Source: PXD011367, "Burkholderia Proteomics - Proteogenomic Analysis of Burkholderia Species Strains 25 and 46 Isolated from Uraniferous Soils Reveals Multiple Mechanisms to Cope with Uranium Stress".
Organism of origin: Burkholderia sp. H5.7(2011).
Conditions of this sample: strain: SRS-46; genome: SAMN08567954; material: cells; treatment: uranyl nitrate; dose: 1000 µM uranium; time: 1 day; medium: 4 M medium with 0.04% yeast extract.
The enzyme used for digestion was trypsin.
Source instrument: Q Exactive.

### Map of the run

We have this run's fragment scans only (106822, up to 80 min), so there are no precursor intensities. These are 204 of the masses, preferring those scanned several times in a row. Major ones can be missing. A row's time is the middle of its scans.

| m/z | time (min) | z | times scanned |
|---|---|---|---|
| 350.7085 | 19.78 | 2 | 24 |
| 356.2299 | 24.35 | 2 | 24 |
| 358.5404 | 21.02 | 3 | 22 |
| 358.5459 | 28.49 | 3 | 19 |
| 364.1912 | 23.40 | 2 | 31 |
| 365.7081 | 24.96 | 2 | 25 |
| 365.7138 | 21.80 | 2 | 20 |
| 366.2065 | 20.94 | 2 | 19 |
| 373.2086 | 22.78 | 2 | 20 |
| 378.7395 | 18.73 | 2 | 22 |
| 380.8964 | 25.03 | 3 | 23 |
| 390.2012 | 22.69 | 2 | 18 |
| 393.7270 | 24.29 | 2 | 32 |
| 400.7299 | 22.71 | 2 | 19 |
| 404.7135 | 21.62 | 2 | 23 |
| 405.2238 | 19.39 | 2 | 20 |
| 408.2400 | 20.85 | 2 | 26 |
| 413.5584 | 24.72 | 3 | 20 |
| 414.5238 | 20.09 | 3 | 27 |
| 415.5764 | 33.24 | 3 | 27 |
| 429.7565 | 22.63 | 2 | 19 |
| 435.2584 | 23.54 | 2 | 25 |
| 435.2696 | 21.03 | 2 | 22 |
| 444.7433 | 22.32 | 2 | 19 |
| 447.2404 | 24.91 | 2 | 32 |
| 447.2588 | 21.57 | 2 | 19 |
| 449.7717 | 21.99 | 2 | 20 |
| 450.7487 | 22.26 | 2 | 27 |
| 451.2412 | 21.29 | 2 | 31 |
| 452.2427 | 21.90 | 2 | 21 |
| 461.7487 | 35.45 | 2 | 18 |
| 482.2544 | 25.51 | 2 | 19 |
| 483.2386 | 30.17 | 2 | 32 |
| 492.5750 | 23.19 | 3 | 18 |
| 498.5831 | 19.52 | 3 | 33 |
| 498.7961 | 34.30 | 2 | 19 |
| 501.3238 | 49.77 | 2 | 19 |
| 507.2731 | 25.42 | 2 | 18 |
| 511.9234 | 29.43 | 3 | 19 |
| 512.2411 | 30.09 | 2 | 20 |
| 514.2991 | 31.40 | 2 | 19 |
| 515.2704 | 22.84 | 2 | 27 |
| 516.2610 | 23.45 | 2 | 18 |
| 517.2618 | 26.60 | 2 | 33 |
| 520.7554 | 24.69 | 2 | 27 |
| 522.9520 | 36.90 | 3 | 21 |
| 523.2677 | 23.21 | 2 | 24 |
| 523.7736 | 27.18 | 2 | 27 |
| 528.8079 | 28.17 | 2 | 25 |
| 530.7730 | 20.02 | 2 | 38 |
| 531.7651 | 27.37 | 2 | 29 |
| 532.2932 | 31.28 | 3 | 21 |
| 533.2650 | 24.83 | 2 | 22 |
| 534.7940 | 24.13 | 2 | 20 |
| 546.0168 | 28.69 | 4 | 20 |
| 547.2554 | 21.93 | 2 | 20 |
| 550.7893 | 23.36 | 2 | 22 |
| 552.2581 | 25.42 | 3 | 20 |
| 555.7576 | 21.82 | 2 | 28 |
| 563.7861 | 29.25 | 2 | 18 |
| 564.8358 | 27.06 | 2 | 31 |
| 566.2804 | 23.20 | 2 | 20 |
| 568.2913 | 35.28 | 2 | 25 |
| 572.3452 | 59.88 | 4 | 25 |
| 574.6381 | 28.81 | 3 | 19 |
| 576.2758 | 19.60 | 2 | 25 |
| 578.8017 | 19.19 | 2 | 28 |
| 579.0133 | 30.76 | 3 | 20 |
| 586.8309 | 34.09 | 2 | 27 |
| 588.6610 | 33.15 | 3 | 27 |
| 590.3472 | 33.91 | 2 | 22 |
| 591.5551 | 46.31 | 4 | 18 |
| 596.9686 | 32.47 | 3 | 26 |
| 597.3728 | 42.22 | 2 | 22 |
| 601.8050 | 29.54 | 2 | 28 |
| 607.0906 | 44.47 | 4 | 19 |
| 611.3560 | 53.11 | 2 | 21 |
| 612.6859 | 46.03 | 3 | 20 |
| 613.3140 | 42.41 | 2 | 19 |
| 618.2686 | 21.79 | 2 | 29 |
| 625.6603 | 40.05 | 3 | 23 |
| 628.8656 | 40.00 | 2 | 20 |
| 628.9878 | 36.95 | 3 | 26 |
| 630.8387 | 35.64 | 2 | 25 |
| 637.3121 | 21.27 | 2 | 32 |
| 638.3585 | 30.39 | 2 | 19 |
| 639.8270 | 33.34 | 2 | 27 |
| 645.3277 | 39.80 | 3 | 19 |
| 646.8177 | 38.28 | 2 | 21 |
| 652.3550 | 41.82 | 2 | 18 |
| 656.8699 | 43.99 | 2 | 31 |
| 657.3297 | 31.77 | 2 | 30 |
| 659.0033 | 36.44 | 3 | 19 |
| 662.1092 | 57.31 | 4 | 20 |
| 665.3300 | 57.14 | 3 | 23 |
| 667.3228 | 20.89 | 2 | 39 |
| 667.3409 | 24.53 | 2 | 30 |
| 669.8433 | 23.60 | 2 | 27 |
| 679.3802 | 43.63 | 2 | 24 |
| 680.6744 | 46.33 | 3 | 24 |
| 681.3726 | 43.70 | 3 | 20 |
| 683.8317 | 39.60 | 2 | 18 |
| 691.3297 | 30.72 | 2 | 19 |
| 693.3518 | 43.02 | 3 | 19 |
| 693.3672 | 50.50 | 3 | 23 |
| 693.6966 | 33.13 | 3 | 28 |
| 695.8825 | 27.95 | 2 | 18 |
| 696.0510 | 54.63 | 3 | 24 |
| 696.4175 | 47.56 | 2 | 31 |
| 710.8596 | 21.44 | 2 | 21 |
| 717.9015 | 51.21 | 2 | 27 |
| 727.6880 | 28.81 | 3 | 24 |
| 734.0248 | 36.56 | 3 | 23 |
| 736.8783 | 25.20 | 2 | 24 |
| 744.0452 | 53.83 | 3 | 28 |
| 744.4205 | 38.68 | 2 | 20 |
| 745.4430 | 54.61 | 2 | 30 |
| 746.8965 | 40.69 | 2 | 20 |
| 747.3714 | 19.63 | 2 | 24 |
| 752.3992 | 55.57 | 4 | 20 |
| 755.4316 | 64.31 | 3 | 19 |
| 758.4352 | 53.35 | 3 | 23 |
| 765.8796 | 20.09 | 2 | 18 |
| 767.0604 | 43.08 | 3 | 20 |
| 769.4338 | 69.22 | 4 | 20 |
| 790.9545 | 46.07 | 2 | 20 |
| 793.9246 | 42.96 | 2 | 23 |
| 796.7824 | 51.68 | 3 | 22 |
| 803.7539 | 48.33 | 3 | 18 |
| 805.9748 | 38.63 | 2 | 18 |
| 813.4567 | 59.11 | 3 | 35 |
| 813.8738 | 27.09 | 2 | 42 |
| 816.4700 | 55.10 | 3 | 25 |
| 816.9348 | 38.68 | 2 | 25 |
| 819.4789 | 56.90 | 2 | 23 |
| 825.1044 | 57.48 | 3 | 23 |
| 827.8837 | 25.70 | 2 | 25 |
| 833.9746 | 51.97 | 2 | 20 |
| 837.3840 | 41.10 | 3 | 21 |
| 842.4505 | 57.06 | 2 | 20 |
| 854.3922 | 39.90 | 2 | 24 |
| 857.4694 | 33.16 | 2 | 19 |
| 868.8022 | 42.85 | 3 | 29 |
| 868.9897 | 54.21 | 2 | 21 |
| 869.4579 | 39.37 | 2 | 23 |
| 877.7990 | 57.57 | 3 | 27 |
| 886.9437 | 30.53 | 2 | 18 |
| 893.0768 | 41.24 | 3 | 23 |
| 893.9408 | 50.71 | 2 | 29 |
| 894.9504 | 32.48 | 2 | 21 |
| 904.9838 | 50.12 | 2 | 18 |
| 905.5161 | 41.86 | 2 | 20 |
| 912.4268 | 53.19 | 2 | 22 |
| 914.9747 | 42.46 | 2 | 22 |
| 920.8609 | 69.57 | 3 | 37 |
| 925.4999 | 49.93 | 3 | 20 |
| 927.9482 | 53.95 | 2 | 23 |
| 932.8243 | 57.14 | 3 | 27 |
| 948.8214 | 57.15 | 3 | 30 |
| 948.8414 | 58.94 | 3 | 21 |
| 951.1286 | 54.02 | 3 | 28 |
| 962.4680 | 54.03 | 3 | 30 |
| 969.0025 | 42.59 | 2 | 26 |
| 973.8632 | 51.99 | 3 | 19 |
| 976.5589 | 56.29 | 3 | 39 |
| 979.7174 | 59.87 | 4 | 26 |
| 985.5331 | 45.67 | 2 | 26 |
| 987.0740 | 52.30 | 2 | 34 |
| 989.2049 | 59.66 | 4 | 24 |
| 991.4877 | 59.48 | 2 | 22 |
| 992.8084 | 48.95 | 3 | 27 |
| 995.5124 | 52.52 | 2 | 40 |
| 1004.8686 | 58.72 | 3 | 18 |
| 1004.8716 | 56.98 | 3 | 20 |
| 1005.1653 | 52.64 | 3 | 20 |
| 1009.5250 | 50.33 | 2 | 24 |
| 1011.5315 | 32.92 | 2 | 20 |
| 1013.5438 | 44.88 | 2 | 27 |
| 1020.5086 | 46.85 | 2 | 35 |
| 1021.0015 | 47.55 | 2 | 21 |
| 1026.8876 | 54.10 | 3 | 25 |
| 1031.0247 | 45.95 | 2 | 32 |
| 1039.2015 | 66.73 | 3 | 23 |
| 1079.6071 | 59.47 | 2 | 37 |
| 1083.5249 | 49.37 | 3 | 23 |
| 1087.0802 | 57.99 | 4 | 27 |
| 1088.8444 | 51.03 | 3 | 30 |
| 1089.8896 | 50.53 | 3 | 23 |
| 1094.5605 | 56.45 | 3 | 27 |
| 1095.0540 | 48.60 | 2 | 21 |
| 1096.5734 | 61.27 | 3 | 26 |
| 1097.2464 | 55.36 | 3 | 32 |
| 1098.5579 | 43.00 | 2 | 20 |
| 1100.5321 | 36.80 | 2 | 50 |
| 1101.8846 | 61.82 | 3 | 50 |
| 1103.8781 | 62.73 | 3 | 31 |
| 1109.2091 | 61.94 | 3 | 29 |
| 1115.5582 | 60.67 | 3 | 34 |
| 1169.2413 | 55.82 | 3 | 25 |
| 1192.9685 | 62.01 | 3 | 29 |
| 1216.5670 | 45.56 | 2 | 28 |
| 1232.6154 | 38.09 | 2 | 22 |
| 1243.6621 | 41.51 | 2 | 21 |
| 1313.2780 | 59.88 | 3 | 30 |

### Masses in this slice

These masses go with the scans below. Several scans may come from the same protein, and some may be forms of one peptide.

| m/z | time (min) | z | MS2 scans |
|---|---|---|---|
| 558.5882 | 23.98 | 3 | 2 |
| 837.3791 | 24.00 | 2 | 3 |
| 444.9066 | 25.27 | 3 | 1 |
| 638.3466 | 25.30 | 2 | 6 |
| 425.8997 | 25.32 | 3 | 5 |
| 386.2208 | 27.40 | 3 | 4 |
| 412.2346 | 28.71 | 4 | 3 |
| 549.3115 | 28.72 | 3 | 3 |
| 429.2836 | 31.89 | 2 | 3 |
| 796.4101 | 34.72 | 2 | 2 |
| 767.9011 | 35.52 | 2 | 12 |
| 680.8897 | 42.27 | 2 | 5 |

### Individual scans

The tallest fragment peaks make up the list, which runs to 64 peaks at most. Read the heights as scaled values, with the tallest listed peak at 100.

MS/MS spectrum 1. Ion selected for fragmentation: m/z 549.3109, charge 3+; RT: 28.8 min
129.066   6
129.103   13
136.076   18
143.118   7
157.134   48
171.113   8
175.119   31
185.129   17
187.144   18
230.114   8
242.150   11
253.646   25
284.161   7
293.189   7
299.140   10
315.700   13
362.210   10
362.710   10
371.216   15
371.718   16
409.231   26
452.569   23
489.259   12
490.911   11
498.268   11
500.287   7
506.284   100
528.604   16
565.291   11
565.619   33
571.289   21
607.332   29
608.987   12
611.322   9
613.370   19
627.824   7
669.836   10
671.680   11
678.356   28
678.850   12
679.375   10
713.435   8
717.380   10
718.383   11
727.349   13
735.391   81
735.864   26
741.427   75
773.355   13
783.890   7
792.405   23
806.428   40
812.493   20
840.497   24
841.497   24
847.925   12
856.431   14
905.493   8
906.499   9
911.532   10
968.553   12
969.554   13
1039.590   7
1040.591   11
Call: TLRELQVAGATPPHR
Conf.: 99%
Matched peaks:
ion	m/z
int(AG)	129.066
int(VA-CO)	143.118
int(VA)	171.113
y1	175.119
a2	187.144
int(GAT)	230.114
int(LQ)	242.150
y4++	253.646
b6-H2O++	362.210
b6++	371.216
y3	409.231
y4-NH3	489.259
b4	500.287
y4	506.284
y5	607.332
b5	613.370
a6	713.435
y7-H2O	717.380
y7	735.391
b6	741.427
y8	806.428
b7	840.497
b7 M+1	841.497
y9	905.493
y9 M+1	906.499
b8	911.532
b9	968.553
b9 M+1	969.554
b10	1039.590

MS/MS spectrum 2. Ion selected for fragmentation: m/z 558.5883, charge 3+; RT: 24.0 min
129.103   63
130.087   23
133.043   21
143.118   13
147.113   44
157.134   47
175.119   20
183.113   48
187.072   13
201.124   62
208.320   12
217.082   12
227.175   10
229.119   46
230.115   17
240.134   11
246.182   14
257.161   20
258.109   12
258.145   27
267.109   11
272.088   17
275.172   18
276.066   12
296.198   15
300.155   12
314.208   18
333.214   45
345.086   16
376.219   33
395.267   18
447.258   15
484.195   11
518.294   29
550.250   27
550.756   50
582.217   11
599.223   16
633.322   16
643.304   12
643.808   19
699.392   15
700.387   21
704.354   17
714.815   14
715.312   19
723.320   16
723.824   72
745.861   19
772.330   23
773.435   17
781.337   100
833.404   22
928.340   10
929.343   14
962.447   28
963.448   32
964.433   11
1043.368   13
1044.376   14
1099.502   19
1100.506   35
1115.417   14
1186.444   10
Call: unidentified

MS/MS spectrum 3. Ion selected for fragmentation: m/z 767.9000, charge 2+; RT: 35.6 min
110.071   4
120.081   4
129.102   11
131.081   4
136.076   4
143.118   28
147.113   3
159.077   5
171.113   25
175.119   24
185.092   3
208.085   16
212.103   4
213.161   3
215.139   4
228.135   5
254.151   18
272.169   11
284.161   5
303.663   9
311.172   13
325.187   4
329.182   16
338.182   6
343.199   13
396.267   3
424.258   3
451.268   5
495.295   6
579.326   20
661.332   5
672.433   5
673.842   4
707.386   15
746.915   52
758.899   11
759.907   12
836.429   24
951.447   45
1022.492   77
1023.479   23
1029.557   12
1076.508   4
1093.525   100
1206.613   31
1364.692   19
Call: AVGTLAADEQGALYR
Conf.: 99%
Matched peaks:
ion	m/z
int(GT-CO)	131.081
immonium Y	136.076
a2	143.118
int(GT)	159.077
b2	171.113
y1	175.119
int(TL)	215.139
b3	228.135
b4-H2O	311.172
b4	329.182
y2	338.182
int(GTLA)	343.199
b5-H2O	424.258
y3	451.268
b6-H2O	495.295
y5	579.326
y13-H2O++	673.842
y6	707.386
precursor-H2O++	758.899
y7	836.429
y8	951.447
y9	1022.492
y10-NH3	1076.508
y10	1093.525
y11	1206.613
y13	1364.692

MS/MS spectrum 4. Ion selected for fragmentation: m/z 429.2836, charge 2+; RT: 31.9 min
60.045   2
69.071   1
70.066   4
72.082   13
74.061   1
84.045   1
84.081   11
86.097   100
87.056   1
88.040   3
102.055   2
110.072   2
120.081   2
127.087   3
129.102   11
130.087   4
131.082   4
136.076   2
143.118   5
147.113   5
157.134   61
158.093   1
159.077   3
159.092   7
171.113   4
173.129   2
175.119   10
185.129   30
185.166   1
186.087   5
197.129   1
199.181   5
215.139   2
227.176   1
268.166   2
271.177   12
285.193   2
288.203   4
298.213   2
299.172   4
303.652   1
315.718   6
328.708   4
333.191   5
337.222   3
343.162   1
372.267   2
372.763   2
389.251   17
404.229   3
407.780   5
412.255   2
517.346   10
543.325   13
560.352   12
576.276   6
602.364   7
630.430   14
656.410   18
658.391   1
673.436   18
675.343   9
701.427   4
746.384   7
Call: ALLK[Carbamyl]TLR
Conf.: 90%
Matched peaks:
ion	m/z
immonium T	74.061
immonium L/I	86.097
a2	157.134
y1-NH3	158.093
y1	175.119
b2	185.129
int(TL-H2O)	197.129
int(LL-CO)	199.181
int(TL)	215.139
int(LL)	227.176
y2-NH3	271.177
int(LK[Carbamyl])	285.193
y2	288.203
b3	298.213
y5-NH3++	328.708
y5++	337.222
y3	389.251
y4-NH3	543.325
y4	560.352
y5-NH3	656.410
y5	673.436

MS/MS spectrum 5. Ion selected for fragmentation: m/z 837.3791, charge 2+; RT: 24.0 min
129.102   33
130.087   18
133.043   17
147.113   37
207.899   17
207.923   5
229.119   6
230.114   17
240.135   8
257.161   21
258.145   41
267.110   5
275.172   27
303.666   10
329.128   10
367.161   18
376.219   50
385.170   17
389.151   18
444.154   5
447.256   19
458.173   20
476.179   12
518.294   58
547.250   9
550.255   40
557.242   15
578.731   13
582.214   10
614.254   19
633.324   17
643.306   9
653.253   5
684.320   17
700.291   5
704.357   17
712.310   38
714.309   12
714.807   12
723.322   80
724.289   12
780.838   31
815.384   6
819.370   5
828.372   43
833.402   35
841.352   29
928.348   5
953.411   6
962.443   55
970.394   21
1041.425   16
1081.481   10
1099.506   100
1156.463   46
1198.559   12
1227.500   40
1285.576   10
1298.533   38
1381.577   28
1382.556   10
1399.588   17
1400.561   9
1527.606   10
Call: unknown

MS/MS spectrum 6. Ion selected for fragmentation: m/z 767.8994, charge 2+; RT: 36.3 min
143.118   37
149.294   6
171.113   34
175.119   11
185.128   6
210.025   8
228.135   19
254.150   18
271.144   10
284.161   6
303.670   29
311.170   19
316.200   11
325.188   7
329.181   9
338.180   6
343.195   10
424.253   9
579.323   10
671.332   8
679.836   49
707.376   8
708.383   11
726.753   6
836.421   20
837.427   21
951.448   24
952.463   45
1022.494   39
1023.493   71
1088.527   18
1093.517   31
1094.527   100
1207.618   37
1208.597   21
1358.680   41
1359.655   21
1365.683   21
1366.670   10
The same precursor as scan 3. Shared peaks include that scan's y1, y2, y5, y6, y7, y8, y9 and y10.
Call: AVGTLAADEQGALYR
Conf.: 99%
Matched peaks:
ion	m/z
a2	143.118
b2	171.113
y1	175.119
b3	228.135
b4-H2O	311.170
b4	329.181
y2	338.180
int(GTLA)	343.195
b5-H2O	424.253
y5	579.323
y6	707.376
y7	836.421
y7 M+1	837.427
y8	951.448
y9	1022.494
y10	1093.517

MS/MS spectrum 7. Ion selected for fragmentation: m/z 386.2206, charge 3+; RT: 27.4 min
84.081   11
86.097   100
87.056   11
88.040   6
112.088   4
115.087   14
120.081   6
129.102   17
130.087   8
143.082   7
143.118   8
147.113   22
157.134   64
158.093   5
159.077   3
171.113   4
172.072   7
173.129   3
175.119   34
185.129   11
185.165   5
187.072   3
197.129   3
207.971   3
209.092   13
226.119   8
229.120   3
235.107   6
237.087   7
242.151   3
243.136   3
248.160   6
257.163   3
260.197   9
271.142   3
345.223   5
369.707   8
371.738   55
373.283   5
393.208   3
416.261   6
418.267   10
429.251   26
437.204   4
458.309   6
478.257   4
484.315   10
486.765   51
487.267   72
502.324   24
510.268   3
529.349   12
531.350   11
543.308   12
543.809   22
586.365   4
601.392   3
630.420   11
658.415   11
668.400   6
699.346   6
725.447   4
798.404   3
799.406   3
Call: ALDDGRALAVR
Conf.: 99%
Matched peaks:
ion	m/z
immonium L/I	86.097
immonium D	88.040
immonium R-NH3	112.088
int(AV-CO)	143.118
a2	157.134
y1-NH3	158.093
int(AV)	171.113
y1	175.119
b2	185.129
int(LD)	229.120
y2-NH3	257.163
y3	345.223
y7++	371.738
y8++	429.251
y4	458.309
y9-NH3++	478.257
y9++	486.765
y5	529.349
y10++	543.308
b7	699.346
y7-NH3	725.447
Apparently also in the isolation window: NGVELIK [z=2] - y1 147.113, b2 172.072, y2 260.197, b3 271.142, y3 373.283, y4 502.324, y5 601.392, y6 658.415

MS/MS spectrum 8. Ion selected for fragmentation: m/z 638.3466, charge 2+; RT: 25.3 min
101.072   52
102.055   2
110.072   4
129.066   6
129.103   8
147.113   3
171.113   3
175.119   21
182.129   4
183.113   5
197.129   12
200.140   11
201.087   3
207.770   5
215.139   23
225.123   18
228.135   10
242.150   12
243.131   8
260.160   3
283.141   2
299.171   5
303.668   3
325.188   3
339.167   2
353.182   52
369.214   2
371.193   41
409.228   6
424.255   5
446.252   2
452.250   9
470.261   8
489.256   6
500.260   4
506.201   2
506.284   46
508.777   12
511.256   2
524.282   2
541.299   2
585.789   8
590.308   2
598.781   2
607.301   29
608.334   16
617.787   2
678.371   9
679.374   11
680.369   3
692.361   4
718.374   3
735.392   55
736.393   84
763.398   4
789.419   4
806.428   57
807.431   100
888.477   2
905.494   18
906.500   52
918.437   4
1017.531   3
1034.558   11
Relative to scan 1, the neutral mass is about 370.23 Da lighter. Recurring here: that scan's y1, y3, y4, y7, y8 and y9. Shifted by that mass: scan 1's b5 to 243.131 (b2 here), b6 to 371.193 (b3 here), b7 to 470.261 (b4 here), b8 to 541.299 (b5 here).
Call: ELQVAGATPPHR
Conf.: 99%
Matched peaks:
ion	m/z
immonium Q	101.072
a1	102.055
immonium H	110.072
int(AG)	129.066
int(VA)	171.113
y1	175.119
int(QV-CO)	200.140
a2	215.139
b2-H2O	225.123
int(QV)	228.135
int(LQ)	242.150
b2	243.131
int(QVA)	299.171
b3-H2O	353.182
b3	371.193
y3	409.228
b4-H2O	452.250
b4	470.261
y4-NH3	489.256
y4	506.284
b5	541.299
y5-NH3	590.308
y6	678.371
y7	735.392
y8	806.428
y9-NH3	888.477
y9	905.494

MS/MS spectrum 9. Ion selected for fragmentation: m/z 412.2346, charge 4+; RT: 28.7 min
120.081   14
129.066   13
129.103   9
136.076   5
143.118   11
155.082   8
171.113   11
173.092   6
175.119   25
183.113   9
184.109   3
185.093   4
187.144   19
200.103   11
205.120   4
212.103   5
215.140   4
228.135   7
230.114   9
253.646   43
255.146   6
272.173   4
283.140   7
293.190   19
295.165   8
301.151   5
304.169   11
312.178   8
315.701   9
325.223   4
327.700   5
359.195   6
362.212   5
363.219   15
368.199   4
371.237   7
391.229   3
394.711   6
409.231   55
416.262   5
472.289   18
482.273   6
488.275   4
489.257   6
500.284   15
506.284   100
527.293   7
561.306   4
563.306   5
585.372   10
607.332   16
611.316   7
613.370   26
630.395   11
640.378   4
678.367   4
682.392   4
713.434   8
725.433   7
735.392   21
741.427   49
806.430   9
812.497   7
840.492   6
The same neutral mass as scan 1, in a different charge state and at about the same time. The peaks in common include that scan's b7, y1, y3, y4, y4++, y5, y7 and y8.
Call: TLRELQVAGATPPHR
Conf.: 99%
Matched peaks:
ion	m/z
int(AG)	129.066
int(VA-CO)	143.118
int(AT-H2O)	155.082
int(VA)	171.113
int(AT)	173.092
y1	175.119
a2	187.144
int(AGA)	200.103
y3++	205.120
int(GAT-H2O)	212.103
b2	215.140
int(QV)	228.135
int(GAT)	230.114
y4++	253.646
y5-H2O++	295.165
int(AGAT)	301.151
y5++	304.169
y2	312.178
y7-H2O++	359.195
b6-H2O++	362.212
y7++	368.199
b3	371.237
y8-H2O++	394.711
y3	409.231
a4	472.289
b4-H2O	482.273
y4-H2O	488.275
y4-NH3	489.257
b4	500.284
y4	506.284
int(RELQ)	527.293
a5	585.372
y5	607.332
b5	613.370
y6	678.367
a6	713.434
y7	735.392
b6	741.427
y8	806.430
a7	812.497
b7	840.492

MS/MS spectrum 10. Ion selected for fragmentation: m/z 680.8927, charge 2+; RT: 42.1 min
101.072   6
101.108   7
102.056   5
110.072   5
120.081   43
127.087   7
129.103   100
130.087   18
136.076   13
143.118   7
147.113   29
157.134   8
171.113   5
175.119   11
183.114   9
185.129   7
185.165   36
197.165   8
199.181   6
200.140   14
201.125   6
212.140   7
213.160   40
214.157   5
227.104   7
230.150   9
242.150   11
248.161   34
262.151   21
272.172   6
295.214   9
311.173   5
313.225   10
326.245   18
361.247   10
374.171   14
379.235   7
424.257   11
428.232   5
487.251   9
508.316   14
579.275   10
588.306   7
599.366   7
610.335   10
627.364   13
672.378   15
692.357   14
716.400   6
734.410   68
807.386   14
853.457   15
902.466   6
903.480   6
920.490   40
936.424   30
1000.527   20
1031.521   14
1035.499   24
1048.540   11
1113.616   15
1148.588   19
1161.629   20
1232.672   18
Call: KALQWPEFLTK
Conf.: 90%
Matched peaks:
ion	m/z
immonium Q	101.072
a1	101.108
immonium E	102.056
immonium F	120.081
y1-H2O	129.103
y1-NH3	130.087
y1	147.113
int(AL-CO)	157.134
b2-NH3	183.114
int(AL)	185.129
b2	200.140
int(LQ-CO)	214.157
int(PE)	227.104
y2-H2O	230.150
int(LQ)	242.150
y2	248.161
b3-H2O	295.214
b3	313.225
y3	361.247
int(PEF)	374.171
b4-NH3	424.257
int(LQW)	428.232
y4	508.316
int(PEFLT)	588.306
a5	599.366
b5-NH3	610.335
b5	627.364
precursor-NH3++	672.378
y6-H2O	716.400
y6	734.410
b7	853.457
y7	920.490
b8	1000.527
y8-NH3	1031.521
y8	1048.540
b9	1113.616
y9	1161.629
y10	1232.672
Apparently also in the isolation window: VLLVEDLTTDSR [z=2] - y1 175.119, b2 213.160, y2 262.151, b3 326.245, y5 579.275, y6 692.357, y7 807.386, y8 936.424, y9 1035.499, y10 1148.588

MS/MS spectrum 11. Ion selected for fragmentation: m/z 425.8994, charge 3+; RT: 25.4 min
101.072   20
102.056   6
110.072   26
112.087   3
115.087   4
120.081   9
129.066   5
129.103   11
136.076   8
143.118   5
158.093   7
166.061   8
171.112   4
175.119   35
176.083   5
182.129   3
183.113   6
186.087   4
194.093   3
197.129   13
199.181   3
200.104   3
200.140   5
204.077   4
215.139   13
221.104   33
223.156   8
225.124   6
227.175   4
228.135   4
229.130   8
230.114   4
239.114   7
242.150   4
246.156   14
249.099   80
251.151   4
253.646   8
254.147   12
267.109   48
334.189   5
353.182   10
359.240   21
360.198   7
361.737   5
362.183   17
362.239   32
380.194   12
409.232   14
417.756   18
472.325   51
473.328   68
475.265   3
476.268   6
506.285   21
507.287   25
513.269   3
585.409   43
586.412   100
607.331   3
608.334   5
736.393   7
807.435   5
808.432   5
The same neutral mass as scan 8, in a different charge state and at about the same time. Shared peaks include scan 8's y1, y3 and y4.
Call: ELQVAGATPPHR
Conf.: 90%
Matched peaks:
ion	m/z
immonium Q	101.072
a1	102.056
immonium H	110.072
immonium R-NH3	112.087
y1-NH3	158.093
y1	175.119
a2	215.139
b2-H2O	225.124
y4++	253.646
b3-H2O	353.182
y3	409.232
y4	506.285
y5	607.331
Apparently also in the isolation window: EHILLAR [z=2] - y2 246.156, b2 267.109, y3 359.240, b3 380.194, y4 472.325, y5 585.409

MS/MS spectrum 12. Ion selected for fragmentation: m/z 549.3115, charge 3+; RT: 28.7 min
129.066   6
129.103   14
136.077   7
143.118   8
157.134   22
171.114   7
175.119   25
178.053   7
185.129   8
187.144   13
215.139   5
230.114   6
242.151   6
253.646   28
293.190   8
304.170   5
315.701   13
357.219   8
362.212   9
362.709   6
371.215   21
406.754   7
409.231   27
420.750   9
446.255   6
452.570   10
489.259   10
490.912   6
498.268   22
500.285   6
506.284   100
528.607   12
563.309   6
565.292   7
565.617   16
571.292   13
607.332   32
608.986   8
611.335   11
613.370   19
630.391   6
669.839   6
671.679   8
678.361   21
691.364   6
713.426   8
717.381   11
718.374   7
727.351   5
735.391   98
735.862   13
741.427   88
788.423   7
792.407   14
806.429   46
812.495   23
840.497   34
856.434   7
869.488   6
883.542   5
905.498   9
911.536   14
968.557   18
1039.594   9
The same precursor as scan 1 and at about the same time. Shared peaks include scan 1's y1, y3, y4, y4++, y5, y7, y8 and y9.
Call: TLRELQVAGATPPHR
Conf.: 99%
Matched peaks:
ion	m/z
int(AG)	129.066
int(VA-CO)	143.118
int(VA)	171.114
y1	175.119
a2	187.144
b2	215.139
int(GAT)	230.114
int(LQ)	242.151
y4++	253.646
y5++	304.170
b6-H2O++	362.212
b6++	371.215
y3	409.231
b7++	420.750
y4-NH3	489.259
b4	500.285
y4	506.284
y5	607.332
b5	613.370
y7-H2O	717.381
y7	735.391
b6	741.427
y8-H2O	788.423
y8	806.429
a7	812.495
b7	840.497
a8	883.542
y9	905.498
b8	911.536
b9	968.557
b10	1039.594

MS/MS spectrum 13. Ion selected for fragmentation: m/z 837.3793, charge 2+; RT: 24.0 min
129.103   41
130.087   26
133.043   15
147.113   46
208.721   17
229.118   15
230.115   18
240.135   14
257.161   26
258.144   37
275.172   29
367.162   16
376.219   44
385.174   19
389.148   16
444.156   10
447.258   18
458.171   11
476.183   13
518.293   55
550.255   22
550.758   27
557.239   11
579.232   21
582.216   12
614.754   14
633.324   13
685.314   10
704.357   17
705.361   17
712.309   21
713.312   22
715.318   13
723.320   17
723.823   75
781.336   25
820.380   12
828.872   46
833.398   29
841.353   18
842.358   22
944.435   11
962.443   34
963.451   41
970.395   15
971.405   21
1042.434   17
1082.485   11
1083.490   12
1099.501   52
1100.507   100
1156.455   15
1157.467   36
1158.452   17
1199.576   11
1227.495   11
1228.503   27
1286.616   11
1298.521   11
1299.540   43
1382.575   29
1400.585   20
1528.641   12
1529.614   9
Call: unidentified

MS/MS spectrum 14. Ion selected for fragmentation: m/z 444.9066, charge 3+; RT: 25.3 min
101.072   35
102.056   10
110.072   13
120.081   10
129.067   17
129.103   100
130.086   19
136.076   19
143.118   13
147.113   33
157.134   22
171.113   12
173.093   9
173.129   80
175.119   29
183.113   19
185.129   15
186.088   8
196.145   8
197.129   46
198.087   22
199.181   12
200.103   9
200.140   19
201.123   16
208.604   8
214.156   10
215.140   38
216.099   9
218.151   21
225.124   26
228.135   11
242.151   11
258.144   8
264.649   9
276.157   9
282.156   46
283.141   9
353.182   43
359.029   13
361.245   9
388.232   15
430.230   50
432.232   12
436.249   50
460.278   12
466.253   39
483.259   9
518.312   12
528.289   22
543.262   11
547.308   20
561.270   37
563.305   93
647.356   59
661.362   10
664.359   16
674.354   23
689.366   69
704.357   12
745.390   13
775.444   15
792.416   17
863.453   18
Against scan 8, the neutral mass is about 57.02 Da heavier. Shared peaks include scan 8's y1. Moved by the same mass: scan 8's y3 to 466.253, y4 to 563.305, y7 to 792.416, y8 to 863.453.
Call: ELQVAGATPPH[Carbamidomethyl]R
Conf.: 75%
Matched peaks:
ion	m/z
immonium Q	101.072
a1	102.056
immonium H	110.072
y1	175.119
int(AGA)	200.103
a2	215.140
b2-H2O	225.124
int(VAG)	228.135
y4++	282.156
b3-H2O	353.182
y8++	432.232
y3	466.253
y4	563.305
y5	664.359
y7	792.416
y8	863.453

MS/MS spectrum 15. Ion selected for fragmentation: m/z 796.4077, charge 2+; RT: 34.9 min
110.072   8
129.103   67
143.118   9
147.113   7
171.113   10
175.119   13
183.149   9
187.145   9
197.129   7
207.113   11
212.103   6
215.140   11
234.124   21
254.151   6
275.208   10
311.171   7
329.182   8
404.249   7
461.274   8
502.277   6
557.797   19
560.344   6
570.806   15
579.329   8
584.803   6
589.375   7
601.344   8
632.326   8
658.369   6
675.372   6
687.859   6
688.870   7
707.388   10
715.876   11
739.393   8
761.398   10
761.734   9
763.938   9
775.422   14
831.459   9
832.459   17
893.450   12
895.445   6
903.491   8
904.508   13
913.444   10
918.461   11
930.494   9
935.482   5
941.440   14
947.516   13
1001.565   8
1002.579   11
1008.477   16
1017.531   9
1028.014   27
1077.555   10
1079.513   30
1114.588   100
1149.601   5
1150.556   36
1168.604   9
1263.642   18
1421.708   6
Compared with scan 3, this peptide measures about 57.02 Da heavier. The peaks in common include scan 3's b2, b4, y1, y5 and y6. Moved by the same mass: that scan's y7 to 893.450, y8 to 1008.477, y9 to 1079.513, y10 to 1150.556, y11 to 1263.642.
Call: AVGTLAADE[Carbamidomethyl]QGALYR
Conf.: 70%
Matched peaks:
ion	m/z
a2	143.118
b2	171.113
y1	175.119
b4-H2O	311.171
b4	329.182
y5	579.329
y11++	632.326
y6	707.388
y7	893.450
y8	1008.477
y9	1079.513
y10	1150.556
y11	1263.642
y13	1421.708

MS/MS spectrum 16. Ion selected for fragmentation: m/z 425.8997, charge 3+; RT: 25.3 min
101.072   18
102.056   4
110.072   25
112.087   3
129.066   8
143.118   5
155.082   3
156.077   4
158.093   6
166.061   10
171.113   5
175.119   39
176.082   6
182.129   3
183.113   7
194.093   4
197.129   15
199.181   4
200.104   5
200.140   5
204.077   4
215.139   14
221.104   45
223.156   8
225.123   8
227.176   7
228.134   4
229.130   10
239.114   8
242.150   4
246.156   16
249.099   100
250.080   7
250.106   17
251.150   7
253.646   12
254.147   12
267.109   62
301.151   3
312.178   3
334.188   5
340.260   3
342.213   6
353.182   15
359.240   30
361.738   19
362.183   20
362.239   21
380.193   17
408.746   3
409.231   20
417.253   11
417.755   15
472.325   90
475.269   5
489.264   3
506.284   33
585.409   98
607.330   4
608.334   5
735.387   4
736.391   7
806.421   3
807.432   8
Same precursor as scan 11 and at about the same time. Shared peaks include that scan's y1, y3, y4, y4++ and y5.
Call: ELQVAGATPPHR
Conf.: 99%
Matched peaks:
ion	m/z
immonium Q	101.072
a1	102.056
immonium H	110.072
immonium R-NH3	112.087
y1-NH3	158.093
y1	175.119
a2	215.139
b2-H2O	225.123
y4++	253.646
y2	312.178
b3-H2O	353.182
y3	409.231
y4	506.284
y5	607.330
y7	735.387
y8	806.421
Apparently also in the isolation window: EHILLAR [z=2] - y2 246.156, b2 267.109, y3 359.240, b3 380.193, y4 472.325, y5 585.409

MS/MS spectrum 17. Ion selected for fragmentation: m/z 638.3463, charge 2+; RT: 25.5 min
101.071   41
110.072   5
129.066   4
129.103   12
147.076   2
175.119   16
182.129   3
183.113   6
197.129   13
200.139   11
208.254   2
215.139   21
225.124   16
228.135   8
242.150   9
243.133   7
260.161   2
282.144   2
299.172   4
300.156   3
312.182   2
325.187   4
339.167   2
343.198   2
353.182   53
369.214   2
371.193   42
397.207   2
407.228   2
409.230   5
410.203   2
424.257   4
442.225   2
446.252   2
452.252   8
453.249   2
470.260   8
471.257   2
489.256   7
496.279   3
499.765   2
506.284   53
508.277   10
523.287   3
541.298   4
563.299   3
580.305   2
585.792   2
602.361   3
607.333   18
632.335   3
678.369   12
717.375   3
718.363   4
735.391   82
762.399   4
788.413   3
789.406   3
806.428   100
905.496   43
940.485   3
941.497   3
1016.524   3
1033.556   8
The same precursor as scan 8 and at about the same time. Recurring here: that scan's b5, y1, y3, y4, y6, y7, y8 and y9.
Call: ELQVAGATPPHR
Conf.: 99%
Matched peaks:
ion	m/z
immonium Q	101.071
immonium H	110.072
int(AG)	129.066
y1	175.119
int(QV-CO)	200.139
a2	215.139
b2-H2O	225.124
int(QV)	228.135
int(LQ)	242.150
b2	243.133
int(QVA)	299.172
a3	343.198
b3-H2O	353.182
b3	371.193
y3	409.230
b4-H2O	452.252
y9++	453.249
b4	470.260
y4-NH3	489.256
y4	506.284
y10-H2O++	508.277
b5-H2O	523.287
b5	541.298
b6-H2O	580.305
y5	607.333
y6	678.369
y7-H2O	717.375
y7-NH3	718.363
y7	735.391
y8-H2O	788.413
y8-NH3	789.406
y8	806.428
y9	905.496
y10-NH3	1016.524
y10	1033.556

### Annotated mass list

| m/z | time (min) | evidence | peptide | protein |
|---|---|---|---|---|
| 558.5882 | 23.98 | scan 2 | not assigned | - |
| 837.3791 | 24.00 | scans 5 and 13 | not assigned | - |
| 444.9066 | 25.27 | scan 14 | ELQVAGATPPH[Carbamidomethyl]R (uncertain) | MarR family transcriptional regulator (A0A124UD14), if the peptide is right |
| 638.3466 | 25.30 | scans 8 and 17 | ELQVAGATPPHR | MarR family transcriptional regulator (A0A124UD14) |
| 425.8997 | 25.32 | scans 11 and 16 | ELQVAGATPPHR | MarR family transcriptional regulator (A0A124UD14) |
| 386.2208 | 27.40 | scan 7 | ALDDGRALAVR | MarR family transcriptional regulator (A0A124UD14) |
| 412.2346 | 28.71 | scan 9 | TLRELQVAGATPPHR | MarR family transcriptional regulator (A0A124UD14) |
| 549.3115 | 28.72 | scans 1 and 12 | TLRELQVAGATPPHR | MarR family transcriptional regulator (A0A124UD14) |
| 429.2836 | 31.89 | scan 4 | ALLK[Carbamyl]TLR | MarR family transcriptional regulator (A0A124UD14) |
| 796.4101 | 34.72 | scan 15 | AVGTLAADE[Carbamidomethyl]QGALYR (uncertain) | MarR family transcriptional regulator (A0A124UD14), if the peptide is right |
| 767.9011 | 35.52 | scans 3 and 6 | AVGTLAADEQGALYR | MarR family transcriptional regulator (A0A124UD14) |
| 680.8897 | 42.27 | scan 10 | KALQWPEFLTK | MarR family transcriptional regulator (A0A124UD14) |

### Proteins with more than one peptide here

- Scans 1, 3, 4, 6, 7, 8, 9, 10, 11, 12, 16 and 17: 6 peptides of MarR family transcriptional regulator (WM16_28085, A0A124UD14, Burkholderia ubonensis). These scans cover residues 90-100 and 111-155 of its 214 residues. Scans 14 and 15 may belong here too.